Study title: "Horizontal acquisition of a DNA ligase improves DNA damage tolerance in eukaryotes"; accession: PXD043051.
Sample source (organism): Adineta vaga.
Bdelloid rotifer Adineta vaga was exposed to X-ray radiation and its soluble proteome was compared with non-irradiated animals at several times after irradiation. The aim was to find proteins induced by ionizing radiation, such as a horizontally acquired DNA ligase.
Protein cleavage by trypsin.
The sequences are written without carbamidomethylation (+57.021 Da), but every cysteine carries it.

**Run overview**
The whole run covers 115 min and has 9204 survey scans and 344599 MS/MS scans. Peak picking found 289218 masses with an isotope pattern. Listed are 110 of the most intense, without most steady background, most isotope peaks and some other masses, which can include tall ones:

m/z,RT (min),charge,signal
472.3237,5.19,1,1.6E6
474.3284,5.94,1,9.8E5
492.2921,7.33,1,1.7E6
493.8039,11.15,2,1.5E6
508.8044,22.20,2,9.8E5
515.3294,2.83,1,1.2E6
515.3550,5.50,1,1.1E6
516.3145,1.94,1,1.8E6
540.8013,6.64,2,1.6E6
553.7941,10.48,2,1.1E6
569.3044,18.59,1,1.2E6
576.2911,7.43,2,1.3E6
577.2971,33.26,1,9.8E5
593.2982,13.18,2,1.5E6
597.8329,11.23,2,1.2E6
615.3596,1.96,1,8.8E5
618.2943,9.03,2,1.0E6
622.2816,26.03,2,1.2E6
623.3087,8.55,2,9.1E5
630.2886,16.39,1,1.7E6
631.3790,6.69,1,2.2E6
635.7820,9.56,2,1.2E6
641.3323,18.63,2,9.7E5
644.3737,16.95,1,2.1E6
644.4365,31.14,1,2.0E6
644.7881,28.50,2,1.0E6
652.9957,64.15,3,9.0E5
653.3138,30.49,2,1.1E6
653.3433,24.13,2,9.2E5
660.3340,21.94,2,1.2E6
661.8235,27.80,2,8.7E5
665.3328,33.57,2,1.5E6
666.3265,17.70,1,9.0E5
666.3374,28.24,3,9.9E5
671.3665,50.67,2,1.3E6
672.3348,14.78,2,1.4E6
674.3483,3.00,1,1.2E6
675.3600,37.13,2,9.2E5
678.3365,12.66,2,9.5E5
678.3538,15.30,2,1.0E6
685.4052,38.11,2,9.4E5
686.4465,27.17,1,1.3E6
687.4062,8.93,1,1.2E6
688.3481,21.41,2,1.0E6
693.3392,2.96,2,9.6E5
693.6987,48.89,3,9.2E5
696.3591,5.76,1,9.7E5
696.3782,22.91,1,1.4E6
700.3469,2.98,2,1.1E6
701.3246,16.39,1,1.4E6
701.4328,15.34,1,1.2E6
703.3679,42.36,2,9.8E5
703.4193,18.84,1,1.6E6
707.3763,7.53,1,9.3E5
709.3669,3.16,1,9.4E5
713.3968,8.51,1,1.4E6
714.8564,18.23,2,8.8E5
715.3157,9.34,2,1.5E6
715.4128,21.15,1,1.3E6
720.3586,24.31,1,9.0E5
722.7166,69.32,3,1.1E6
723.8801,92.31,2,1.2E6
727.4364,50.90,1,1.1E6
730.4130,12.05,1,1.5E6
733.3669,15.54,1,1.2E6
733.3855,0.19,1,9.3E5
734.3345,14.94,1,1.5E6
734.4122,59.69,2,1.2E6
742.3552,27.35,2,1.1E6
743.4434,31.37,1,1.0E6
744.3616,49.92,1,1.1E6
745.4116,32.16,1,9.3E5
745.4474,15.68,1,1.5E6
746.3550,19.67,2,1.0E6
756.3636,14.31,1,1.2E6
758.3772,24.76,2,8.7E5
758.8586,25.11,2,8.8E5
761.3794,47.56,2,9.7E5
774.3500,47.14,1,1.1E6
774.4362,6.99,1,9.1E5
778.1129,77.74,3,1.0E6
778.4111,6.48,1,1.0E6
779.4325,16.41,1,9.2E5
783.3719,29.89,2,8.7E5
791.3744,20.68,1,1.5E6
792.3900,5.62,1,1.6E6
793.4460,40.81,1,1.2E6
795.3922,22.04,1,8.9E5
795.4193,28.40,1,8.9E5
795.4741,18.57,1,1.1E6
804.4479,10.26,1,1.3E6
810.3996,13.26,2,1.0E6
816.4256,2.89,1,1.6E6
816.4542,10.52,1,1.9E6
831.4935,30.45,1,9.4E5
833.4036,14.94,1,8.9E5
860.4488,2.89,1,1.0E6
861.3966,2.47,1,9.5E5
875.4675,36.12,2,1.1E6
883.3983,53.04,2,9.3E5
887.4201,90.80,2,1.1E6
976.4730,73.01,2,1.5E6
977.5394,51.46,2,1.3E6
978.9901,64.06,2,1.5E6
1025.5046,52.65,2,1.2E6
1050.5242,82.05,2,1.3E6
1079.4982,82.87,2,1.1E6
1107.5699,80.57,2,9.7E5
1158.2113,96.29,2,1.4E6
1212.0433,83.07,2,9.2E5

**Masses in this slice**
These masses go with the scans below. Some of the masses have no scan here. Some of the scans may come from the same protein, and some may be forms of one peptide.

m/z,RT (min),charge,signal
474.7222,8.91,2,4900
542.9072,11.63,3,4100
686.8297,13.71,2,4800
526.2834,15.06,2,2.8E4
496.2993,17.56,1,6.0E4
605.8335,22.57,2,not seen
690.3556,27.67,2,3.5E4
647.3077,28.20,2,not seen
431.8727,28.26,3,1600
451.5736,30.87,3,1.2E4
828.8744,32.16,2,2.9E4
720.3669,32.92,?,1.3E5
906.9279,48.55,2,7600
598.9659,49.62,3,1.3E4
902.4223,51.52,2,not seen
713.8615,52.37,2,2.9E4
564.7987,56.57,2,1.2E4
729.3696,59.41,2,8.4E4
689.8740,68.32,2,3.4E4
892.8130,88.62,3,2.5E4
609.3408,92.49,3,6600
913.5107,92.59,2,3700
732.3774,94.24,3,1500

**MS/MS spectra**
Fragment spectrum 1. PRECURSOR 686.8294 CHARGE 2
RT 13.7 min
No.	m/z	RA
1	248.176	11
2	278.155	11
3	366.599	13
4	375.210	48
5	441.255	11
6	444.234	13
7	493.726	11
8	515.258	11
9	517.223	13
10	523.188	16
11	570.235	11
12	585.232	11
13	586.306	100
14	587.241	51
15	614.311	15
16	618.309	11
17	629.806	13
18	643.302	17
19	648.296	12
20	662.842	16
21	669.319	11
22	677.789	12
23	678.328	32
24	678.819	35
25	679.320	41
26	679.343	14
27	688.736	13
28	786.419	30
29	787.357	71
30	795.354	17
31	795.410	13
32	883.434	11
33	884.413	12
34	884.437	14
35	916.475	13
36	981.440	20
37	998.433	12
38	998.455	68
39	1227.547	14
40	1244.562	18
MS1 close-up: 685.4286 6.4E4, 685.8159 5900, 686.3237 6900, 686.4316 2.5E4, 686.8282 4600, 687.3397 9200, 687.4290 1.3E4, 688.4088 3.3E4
Plausible peptides:
1. KGDGNDVTPNPMK - 99%
Identified fragments: y2 278.155, y3 375.210, y5 586.306, b6 587.241, p-NH3^2+ 678.328, y7 786.419, b8 787.357, y8-H2O 883.434, b9 884.413, b10-NH3 981.440, b10 998.455, y12-NH3 1227.547, y12 1244.562

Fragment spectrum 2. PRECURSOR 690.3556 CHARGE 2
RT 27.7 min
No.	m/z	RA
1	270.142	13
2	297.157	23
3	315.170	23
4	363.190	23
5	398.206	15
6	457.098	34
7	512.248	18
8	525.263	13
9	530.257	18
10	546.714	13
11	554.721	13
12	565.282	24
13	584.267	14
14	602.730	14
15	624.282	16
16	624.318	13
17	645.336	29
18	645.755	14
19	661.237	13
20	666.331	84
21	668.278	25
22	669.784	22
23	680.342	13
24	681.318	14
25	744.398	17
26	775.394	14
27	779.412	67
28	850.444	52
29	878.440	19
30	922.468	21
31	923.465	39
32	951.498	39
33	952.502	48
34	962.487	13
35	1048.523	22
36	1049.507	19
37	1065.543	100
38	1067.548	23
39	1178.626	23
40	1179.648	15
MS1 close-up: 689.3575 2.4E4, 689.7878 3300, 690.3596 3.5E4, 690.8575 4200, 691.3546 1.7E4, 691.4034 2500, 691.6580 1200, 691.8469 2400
Plausible peptides: unidentified

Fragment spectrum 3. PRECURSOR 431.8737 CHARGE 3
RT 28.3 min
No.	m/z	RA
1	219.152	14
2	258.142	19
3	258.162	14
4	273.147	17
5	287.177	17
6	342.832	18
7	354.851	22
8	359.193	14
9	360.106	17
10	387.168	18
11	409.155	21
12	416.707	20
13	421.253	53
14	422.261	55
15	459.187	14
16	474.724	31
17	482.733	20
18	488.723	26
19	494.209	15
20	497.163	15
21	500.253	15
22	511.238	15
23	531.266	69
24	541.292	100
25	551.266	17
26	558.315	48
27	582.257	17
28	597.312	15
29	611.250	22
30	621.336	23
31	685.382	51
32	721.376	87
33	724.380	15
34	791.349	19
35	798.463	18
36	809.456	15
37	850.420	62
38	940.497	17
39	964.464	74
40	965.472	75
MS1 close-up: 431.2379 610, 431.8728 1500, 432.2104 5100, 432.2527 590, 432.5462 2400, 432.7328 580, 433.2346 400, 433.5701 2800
Plausible peptides:
1. MTPNEYHFVR - 99%
Identified fragments: y6-H2O^2+ 416.707, y3 421.253, y7^2+ 482.733, y8^2+ 531.266, y4-NH3 541.292, y4 558.315, y5 721.376, y6 850.420, y7 964.464, y7 M+1 965.472

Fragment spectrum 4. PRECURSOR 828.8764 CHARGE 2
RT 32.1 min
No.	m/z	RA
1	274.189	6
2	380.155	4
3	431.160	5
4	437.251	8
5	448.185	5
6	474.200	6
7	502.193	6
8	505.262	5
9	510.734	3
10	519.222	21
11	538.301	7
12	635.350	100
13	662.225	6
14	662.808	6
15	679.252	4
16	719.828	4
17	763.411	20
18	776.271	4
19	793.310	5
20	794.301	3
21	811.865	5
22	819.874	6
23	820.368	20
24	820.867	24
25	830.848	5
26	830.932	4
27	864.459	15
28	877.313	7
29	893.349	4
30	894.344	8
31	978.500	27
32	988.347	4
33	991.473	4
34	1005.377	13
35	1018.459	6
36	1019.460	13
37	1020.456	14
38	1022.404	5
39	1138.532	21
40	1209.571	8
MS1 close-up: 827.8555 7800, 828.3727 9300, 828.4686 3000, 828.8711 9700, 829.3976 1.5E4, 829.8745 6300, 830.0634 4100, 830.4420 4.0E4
Plausible peptides:
1. AFDNACNTQPTYVR - 99%
Identified fragments: y2 274.189, b4-NH3 431.160, y3 437.251, b4 448.185, b5-NH3 502.193, b5 519.222, y4 538.301, y5 635.350, b6-NH3 662.225, b6 679.252, y12^2+ 719.828, y6 763.411, b7-NH3 776.271, p-H2O^2+ 819.874, p-NH3^2+ 820.368, p-NH3^2+ M+1 820.867, y7 864.459, b8-NH3 877.313, b8 894.344, y8 978.500, b9-NH3 1005.377, b9 1022.404, y9 1138.532, y10 1209.571

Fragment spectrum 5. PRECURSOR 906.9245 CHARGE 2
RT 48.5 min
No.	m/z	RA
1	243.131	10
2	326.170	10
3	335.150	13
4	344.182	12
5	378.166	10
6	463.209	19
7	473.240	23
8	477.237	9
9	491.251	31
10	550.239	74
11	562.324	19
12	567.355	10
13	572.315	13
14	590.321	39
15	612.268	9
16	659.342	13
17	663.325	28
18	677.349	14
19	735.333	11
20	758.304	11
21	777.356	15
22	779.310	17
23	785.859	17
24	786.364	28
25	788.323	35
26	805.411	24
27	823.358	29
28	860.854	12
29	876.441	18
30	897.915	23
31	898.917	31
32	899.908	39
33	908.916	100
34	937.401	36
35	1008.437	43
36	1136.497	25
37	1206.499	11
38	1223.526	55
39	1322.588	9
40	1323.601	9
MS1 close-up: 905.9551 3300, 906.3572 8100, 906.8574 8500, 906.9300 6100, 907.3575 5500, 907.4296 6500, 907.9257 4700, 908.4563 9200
Plausible peptides:
1. LETFASQPNCLSQCR via the M+2 peak - 98%
Identified fragments: b2 243.131, b3-H2O 326.170, y2 335.150, b3 344.182, ETF internal 378.166, y3 463.209, b4-H2O 473.240, b4 491.251, y4 550.239, y5 663.325, y6 823.358, y7 937.401

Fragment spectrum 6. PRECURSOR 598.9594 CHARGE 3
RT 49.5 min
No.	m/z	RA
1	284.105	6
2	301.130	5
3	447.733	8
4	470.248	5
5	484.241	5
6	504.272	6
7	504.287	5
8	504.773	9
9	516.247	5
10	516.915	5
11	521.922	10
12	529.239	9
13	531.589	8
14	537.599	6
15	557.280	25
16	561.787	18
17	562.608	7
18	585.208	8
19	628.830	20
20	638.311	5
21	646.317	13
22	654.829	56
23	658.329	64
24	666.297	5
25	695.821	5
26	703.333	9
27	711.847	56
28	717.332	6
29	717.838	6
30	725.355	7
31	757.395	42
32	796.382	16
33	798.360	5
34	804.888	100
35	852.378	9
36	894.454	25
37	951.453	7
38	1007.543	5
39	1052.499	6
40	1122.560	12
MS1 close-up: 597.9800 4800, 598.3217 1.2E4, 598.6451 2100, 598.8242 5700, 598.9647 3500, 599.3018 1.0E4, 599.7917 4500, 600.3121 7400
Plausible peptides:
1. SVWNWDLHVTSSAHR - 99%
Identified fragments: WN internal 301.130, y8^2+ 447.733, y4 470.248, y9^2+ 504.272, NWDL internal 529.239, y5 557.280, y10^2+ 561.787, y11-NH3^2+ 646.317, y11^2+ 654.829, y6 658.329, y12-NH3^2+ 703.333, y12^2+ 711.847, y7 757.395, y13-NH3^2+ 796.382, y13^2+ 804.888, y8 894.454, y9 1007.543, y10 1122.560

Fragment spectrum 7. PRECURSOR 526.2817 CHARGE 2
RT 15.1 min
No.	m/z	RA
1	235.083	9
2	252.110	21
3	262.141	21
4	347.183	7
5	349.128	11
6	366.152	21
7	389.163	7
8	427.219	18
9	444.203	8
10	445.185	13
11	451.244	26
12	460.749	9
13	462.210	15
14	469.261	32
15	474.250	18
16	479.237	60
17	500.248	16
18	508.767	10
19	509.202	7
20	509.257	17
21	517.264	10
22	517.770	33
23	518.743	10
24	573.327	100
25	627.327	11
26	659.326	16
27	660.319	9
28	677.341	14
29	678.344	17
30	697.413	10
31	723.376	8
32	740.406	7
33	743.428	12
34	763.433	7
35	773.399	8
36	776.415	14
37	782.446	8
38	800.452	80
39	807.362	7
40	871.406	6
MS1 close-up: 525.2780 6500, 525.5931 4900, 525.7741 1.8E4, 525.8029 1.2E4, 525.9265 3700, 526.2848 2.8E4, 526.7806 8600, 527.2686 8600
Plausible peptides:
1. NHGGIPTIDK - 99%
Identified fragments: b2-NH3 235.083, b2 252.110, y2 262.141, b4-NH3 349.128, b4 366.152, PTID internal 427.219, a5 451.244, y9-NH3^2+ 460.749, b5-NH3 462.210, y9^2+ 469.261, b5 479.237, p-NH3^2+ 517.770, y5 573.327, b7-H2O 659.326, b7-NH3 660.319, b7 677.341, y7 743.428, b8-NH3 773.399, y8-H2O 782.446, y8 800.452

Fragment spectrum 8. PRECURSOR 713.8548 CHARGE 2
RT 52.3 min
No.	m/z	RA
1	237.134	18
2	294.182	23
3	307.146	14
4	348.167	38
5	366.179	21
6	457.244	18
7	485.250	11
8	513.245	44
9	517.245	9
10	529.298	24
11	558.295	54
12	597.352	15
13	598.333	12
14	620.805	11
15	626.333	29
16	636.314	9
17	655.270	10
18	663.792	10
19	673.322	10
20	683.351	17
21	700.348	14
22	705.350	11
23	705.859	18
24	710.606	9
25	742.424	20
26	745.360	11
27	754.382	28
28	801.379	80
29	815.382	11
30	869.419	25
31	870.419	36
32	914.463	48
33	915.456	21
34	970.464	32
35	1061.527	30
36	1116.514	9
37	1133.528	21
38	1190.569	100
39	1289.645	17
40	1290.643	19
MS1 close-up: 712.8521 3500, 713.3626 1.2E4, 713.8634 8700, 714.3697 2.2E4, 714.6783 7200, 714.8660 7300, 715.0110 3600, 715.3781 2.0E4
Plausible peptides:
1. HVEFIGADTYFK - 99%
Identified fragments: b2 237.134, y2 294.182, b3-H2O 348.167, b3 366.179, y3 457.244, a4 485.250, b4 513.245, y4 558.295, a5 598.333, b5 626.333, y11-H2O^2+ 636.314, y5 673.322, b6 683.351, p-NH3^2+ 705.350, b7 754.382, y7 801.379, b8 869.419, y8 914.463, b9 970.464, y9 1061.527, b10 1133.528, y10 1190.569, y11 1289.645, y11 M+1 1290.643

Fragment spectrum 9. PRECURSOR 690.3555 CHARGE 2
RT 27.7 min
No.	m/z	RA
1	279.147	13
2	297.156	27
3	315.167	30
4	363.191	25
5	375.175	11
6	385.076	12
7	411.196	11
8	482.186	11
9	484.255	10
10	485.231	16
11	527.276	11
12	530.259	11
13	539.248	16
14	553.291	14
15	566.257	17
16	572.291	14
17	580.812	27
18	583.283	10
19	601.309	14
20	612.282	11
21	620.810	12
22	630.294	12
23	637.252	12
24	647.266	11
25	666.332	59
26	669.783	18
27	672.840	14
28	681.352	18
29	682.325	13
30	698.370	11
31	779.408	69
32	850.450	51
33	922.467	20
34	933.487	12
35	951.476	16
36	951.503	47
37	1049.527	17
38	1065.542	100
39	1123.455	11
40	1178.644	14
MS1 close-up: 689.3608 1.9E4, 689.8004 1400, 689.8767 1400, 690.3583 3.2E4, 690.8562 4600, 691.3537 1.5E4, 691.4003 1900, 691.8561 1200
Plausible peptides: none found

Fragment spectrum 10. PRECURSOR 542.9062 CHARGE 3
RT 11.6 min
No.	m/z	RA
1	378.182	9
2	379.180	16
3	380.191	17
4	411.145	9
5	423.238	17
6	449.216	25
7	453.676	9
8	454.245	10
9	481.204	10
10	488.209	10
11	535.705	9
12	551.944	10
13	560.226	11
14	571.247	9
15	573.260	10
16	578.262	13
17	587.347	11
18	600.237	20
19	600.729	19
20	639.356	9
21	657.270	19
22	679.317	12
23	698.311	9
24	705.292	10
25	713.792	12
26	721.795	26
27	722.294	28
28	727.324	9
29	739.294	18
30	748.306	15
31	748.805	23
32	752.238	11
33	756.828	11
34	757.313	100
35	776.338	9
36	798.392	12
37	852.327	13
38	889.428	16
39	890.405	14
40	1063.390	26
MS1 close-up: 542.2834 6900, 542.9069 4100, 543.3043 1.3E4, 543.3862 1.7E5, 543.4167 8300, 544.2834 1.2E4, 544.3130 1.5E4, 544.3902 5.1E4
Plausible peptides: no confident match

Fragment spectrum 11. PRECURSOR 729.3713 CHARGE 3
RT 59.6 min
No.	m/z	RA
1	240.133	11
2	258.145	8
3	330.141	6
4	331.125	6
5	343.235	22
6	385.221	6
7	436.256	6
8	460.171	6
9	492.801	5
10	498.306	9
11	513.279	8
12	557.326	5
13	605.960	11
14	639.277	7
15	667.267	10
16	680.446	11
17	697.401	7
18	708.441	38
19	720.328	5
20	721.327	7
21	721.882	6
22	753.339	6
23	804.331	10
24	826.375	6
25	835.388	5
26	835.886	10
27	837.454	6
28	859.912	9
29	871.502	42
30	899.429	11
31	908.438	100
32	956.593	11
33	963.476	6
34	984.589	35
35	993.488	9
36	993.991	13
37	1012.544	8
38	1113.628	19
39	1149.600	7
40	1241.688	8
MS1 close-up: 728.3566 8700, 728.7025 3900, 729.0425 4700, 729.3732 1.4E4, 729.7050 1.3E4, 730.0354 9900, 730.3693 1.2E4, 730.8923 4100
Plausible peptides: not identified

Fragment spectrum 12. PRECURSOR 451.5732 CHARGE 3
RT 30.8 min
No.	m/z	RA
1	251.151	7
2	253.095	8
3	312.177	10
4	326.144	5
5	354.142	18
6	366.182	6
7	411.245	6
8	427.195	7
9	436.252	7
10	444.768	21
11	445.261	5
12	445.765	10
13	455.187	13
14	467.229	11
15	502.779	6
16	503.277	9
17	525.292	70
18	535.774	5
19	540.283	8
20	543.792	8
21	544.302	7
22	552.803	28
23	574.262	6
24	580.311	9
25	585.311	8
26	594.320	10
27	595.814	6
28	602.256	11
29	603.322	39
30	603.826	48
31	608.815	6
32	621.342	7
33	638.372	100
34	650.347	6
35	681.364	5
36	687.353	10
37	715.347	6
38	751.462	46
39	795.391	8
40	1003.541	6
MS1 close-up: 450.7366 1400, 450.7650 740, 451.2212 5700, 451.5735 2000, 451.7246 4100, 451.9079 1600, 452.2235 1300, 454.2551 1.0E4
Plausible peptides:
1. FTTDHLLNVHR - 99%
Identified fragments: HL internal 251.151, DH internal 253.095, y2 312.177, TDH internal 354.142, y3 411.245, y7-NH3^2+ 436.252, y7^2+ 444.768, TTDH internal 455.187, y4 525.292, y9-H2O^2+ 543.792, y9^2+ 552.803, a5 574.262, y10-H2O^2+ 594.320, b5 602.256, y10^2+ 603.322, y10^2+ M+1 603.826, y5-NH3 621.342, y5 638.372, b6 715.347, y6 751.462, y8 1003.541

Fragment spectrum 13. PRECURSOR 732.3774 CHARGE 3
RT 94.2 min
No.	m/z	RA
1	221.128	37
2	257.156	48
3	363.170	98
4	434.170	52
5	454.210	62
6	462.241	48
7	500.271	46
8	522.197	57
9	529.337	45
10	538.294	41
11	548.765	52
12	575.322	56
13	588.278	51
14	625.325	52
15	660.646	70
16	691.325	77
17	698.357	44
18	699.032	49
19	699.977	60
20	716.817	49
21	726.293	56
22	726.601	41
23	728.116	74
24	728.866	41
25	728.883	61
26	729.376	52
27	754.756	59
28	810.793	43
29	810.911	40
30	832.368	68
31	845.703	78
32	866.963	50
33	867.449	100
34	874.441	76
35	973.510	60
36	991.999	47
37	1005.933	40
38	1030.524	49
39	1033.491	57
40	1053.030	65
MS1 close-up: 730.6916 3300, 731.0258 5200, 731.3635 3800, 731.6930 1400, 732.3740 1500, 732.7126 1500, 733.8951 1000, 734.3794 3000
Plausible peptides:
1. TFNVIYHMLNDIKDELTK via the M+1 peak - 55%
2. TFNVIYHMLN[Deamidated]DIKDELTK - 15%
3. other - 30%
Either deamidation, or the instrument picked a heavier isotope.
Identified fragments for the first candidate: a2 221.128, b3 363.170, b4 462.241, y9^2+ 538.294, b5 575.322, y5-NH3 588.278, y12^2+ 728.883, y14^2+ 866.963, y16^2+ 973.510

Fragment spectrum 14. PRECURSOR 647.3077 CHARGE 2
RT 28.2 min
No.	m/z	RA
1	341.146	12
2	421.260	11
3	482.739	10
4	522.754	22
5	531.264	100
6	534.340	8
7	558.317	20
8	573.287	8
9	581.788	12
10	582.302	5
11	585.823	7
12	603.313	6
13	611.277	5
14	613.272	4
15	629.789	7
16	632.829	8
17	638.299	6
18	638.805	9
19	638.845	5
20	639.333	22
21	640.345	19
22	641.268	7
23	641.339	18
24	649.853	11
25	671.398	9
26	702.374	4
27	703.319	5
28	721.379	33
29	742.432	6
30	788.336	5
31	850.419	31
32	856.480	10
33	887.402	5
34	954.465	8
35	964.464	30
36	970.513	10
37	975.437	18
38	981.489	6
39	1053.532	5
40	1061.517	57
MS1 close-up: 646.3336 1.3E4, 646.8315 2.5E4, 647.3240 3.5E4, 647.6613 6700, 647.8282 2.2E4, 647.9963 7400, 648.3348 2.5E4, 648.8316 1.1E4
Same neutral mass as scan 3, in a different charge state and at about the same time. Recurring here: scan 3's y3, y4, y5, y6, y7, y7^2+ and y8^2+.
Plausible peptides:
1. MTPNEYHFVR - 99%
Identified fragments: PNE internal 341.146, y3 421.260, y7^2+ 482.739, y8-NH3^2+ 522.754, y8^2+ 531.264, y4 558.317, y9^2+ 581.788, p-H2O^2+ 638.299, p-NH3^2+ 638.805, PNEYH internal 641.268, y5 721.379, PNEYHF internal 788.336, y6 850.419, y7 964.464, y8 1061.517

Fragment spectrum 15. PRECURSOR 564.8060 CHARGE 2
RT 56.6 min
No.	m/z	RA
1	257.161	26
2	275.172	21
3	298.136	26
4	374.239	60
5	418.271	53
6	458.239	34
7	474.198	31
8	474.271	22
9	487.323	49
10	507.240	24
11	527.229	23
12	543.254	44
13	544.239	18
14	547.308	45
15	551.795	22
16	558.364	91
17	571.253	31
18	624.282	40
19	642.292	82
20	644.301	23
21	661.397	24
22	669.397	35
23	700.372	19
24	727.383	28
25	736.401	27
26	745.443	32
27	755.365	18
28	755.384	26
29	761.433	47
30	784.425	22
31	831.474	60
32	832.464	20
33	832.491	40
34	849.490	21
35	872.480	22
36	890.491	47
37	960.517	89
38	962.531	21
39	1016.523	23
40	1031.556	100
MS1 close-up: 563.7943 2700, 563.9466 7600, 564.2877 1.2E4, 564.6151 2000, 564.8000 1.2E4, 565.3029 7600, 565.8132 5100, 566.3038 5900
Plausible peptides:
1. PAESWALVQK - 99%
Identified fragments: y2-H2O 257.161, y2 275.172, b3 298.136, y3 374.239, SWAL internal 458.239, AESW internal 474.198, y4 487.323, a5 543.254, y5 558.364, b5 571.253, b6-H2O 624.282, b6 642.292, a7 727.383, b7 755.365, y7 831.474, y8 960.517, y9 1031.556

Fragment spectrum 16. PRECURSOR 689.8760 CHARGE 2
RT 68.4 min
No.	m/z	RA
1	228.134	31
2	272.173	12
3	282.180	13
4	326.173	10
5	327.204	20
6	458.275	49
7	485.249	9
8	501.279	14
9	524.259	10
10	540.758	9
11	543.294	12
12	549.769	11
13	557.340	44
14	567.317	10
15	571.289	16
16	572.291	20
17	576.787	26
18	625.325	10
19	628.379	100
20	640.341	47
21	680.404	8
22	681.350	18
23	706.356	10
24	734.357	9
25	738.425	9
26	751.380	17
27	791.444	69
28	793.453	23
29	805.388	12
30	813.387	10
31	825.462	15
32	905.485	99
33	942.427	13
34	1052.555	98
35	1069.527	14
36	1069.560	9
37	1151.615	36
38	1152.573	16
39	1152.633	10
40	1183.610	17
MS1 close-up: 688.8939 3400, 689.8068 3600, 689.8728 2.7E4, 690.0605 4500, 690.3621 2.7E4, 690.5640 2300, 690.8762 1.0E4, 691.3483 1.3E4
Plausible peptides:
1. LNVFNYAVSVPR - 99%
Identified fragments: b2 228.134, y2 272.173, b3 327.204, y4 458.275, y5 557.340, b5-NH3 571.289, y6 628.379, b6-NH3 734.357, b6 751.380, y7 791.444, b7-NH3 805.388, y8 905.485, y9 1052.555, y10 1151.615

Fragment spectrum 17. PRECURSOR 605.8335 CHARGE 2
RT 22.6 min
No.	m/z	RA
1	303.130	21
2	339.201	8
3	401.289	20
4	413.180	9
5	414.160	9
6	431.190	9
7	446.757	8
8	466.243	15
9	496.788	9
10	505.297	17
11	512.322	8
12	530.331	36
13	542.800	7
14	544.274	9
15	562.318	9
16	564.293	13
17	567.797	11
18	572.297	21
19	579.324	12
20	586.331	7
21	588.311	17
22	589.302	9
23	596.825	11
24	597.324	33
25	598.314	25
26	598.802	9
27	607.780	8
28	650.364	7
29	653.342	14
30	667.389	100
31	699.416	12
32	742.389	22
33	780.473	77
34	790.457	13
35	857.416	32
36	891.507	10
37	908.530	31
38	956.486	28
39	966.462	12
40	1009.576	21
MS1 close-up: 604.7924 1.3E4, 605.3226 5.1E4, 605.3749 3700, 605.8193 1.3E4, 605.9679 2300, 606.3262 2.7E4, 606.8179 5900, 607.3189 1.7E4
Plausible peptides:
1. SNTQLHELIR - 99%
Identified fragments: b3 303.130, y3 401.289, b4-H2O 413.180, b4-NH3 414.160, b4 431.190, y8-NH3^2+ 496.788, y8^2+ 505.297, y4-H2O 512.322, y4 530.331, b5 544.274, y9^2+ 562.318, p-H2O^2+ 596.825, p-NH3^2+ 597.324, y5-NH3 650.364, y5 667.389, y6 780.473, y7-NH3 891.507, y7 908.530, y8 1009.576

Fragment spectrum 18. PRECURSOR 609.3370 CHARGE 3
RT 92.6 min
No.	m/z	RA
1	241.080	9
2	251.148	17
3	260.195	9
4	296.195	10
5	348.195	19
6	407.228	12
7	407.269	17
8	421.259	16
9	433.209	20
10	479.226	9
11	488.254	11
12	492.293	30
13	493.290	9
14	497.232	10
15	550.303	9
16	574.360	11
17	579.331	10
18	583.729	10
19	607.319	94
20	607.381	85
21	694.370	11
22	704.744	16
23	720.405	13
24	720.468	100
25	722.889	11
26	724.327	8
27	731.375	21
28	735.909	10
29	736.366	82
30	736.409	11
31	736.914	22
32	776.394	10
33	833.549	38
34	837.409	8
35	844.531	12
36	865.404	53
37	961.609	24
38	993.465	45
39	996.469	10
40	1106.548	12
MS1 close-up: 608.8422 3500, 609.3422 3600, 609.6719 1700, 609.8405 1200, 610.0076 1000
Plausible peptides:
1. HLGIADEEQLLSIFIK - 99%
Identified fragments: b2 251.148, y2 260.195, SIF internal 348.195, y3 407.269, b4 421.259, b8^2+ 433.209, b5 492.293, b9^2+ 497.232, b6 607.319, y5 607.381, y12-H2O^2+ 694.370, y6 720.468, b7 736.366, y7 833.549, a8 837.409, b8 865.404, y8 961.609, b9 993.465, b10 1106.548

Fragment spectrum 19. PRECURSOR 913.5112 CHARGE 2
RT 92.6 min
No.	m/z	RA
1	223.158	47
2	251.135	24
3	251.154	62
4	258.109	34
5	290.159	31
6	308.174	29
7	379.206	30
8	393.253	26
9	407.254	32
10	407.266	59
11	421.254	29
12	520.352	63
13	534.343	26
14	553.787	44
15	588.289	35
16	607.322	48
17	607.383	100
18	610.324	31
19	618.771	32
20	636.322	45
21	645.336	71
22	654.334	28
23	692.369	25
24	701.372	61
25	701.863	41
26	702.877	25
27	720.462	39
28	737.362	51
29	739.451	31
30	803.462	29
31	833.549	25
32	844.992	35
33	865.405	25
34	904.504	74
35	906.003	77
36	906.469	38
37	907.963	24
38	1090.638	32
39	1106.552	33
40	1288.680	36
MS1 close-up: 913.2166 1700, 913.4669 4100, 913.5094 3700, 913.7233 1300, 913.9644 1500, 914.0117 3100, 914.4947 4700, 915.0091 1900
Same neutral mass as scan 18, at another charge and at about the same time. The peaks in common include that scan's b4, b6, b8, b10, y3, y5, y6 and y7.
Plausible peptides:
1. HLGIADEEQLLSIFIK - 99%
Identified fragments: a2 223.158, b2 251.154, EQ internal 258.109, b3-H2O 290.159, b3 308.174, y3 407.266, b4 421.254, y4 520.352, b10^2+ 553.787, b6 607.322, y5 607.383, b11^2+ 610.324, b13-H2O^2+ 701.372, b13-NH3^2+ 701.863, y6 720.462, y7 833.549, y15^2+ 844.992, b8 865.405, p-H2O^2+ 904.504, y9 1090.638, b10 1106.552

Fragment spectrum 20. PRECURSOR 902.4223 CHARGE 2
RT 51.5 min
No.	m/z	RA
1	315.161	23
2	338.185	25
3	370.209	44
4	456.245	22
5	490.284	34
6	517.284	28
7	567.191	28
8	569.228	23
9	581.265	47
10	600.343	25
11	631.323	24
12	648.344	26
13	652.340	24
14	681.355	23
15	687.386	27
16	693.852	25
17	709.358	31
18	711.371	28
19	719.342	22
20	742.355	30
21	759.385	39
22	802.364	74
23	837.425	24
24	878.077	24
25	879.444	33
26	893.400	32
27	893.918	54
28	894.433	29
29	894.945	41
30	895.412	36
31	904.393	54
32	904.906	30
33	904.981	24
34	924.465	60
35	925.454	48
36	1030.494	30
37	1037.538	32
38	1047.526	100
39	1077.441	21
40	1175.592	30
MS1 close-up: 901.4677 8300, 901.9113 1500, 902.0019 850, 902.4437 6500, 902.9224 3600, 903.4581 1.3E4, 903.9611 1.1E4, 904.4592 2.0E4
Plausible peptides:
1. TVGCFSDLSQGYQSVR - 90%
Identified fragments: y5 652.340, y6 709.358, y14^2+ 802.364, y7 837.425, p-H2O^2+ 893.400, p-NH3^2+ 893.918, y8 924.465, y9 1037.538

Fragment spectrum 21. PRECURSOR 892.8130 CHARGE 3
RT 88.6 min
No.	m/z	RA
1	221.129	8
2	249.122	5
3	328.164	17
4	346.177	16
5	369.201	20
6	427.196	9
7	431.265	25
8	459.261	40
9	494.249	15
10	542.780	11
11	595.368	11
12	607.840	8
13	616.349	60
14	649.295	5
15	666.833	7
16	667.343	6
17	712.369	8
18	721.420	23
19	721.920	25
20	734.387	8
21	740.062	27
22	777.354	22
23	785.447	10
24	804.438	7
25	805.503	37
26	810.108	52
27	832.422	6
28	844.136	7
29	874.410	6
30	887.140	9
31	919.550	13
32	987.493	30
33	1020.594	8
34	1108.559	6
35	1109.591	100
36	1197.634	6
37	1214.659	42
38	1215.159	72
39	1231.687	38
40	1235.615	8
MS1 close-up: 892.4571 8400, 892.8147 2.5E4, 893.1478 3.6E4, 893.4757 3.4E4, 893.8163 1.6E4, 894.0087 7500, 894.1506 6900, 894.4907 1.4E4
Plausible peptides:
1. FTHIPEFQFEPLPATNPILIGHR via the M+2 peak - 85%
2. other - 15%
Identified fragments: a2 221.129, b2 249.122, y3 369.201, y5 595.368, y7 805.503, y8 919.550, y9 1020.594

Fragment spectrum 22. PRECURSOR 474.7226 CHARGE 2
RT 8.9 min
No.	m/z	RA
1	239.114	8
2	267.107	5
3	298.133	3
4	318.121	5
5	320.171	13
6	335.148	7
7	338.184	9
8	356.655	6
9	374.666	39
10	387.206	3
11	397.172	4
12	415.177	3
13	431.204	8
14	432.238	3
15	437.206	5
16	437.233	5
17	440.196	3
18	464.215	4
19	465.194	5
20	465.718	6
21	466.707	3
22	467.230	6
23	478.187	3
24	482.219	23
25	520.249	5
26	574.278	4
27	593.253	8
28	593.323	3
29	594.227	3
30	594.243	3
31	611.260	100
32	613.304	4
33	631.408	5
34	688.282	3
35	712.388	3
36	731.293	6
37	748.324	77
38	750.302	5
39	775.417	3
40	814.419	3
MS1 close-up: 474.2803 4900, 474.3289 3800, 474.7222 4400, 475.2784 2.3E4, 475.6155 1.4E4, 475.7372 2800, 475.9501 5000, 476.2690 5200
Plausible peptides:
1. SLHEFCR - 99%
Identified fragments: y2-NH3 318.121, b3-H2O 320.171, y2 335.148, b3 338.184, y5^2+ 374.666, y6^2+ 431.204, y3-NH3 465.194, p-H2O^2+ 465.718, b4 467.230, y3 482.219, y4-H2O 593.253, y4-NH3 594.227, y4 611.260, y5-NH3 731.293, y5 748.324

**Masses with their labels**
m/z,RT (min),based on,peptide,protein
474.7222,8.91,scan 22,SLHEFCR,Exportin-7/Ran-binding protein 17 TPR repeats domain-containing protein (A0A818M282)
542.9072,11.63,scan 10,no label,-
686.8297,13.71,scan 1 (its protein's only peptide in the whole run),KGDGNDVTPNPMK,BZIP domain-containing protein (A0A814N8S9) (rests on one peptide)
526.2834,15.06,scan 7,NHGGIPTIDK,Sulfite oxidase (A0A816BIY6)
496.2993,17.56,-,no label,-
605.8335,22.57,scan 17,SNTQLHELIR,Exportin-7/Ran-binding protein 17 TPR repeats domain-containing protein (A0A818M282)
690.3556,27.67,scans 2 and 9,no label,-
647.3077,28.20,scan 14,MTPNEYHFVR,Sulfite oxidase (A0A816BIY6)
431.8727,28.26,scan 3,MTPNEYHFVR,Sulfite oxidase (A0A816BIY6)
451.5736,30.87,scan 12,FTTDHLLNVHR,Exportin-7/Ran-binding protein 17 TPR repeats domain-containing protein (A0A818M282)
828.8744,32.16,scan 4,AFDNACNTQPTYVR,Sulfite oxidase (A0A816BIY6)
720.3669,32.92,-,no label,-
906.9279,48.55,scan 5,LETFASQPNCLSQCR via the M+2 peak,Exportin-7/Ran-binding protein 17 TPR repeats domain-containing protein (A0A818M282)
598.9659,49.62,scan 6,SVWNWDLHVTSSAHR,Sulfite oxidase (A0A816BIY6)
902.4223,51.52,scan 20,TVGCFSDLSQGYQSVR,Exportin-7/Ran-binding protein 17 TPR repeats domain-containing protein (A0A818M282)
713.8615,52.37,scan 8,HVEFIGADTYFK,Sulfite oxidase (A0A816BIY6)
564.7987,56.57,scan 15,PAESWALVQK,a variant or close relative of Sulfite oxidase (A0A816BIY6)
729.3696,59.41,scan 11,no label,-
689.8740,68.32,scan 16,LNVFNYAVSVPR,Sulfite oxidase (A0A816BIY6)
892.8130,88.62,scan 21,FTHIPEFQFEPLPATNPILIGHR via the M+2 peak,Sulfite oxidase (A0A816BIY6)
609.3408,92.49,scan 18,HLGIADEEQLLSIFIK,Exportin-7/Ran-binding protein 17 TPR repeats domain-containing protein (A0A818M282)
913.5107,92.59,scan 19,HLGIADEEQLLSIFIK,Exportin-7/Ran-binding protein 17 TPR repeats domain-containing protein (A0A818M282)
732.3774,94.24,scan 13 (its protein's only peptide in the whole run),TFNVIYHMLNDIKDELTK via the M+1 peak (uncertain),"MICOS complex subunit MIC60 (A0A815XW96), if the peptide is right (rests on one peptide)"

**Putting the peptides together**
- Scans 3, 4, 6, 7, 8, 14, 15, 16 and 21: 8 peptides of Sulfite oxidase (BJG266_LOCUS36674, A0A816BIY6, Adineta steineri) or of its close relatives.
- Scans 5, 12, 17, 18, 19, 20 and 22: 6 peptides of Exportin-7/Ran-binding protein 17 TPR repeats domain-containing protein (KXQ929_LOCUS4264, A0A818M282, Adineta steineri). These scans cover residues 30-44, 359-365, 372-381, 395-405, 648-663 and 682-697 of its 1230 residues.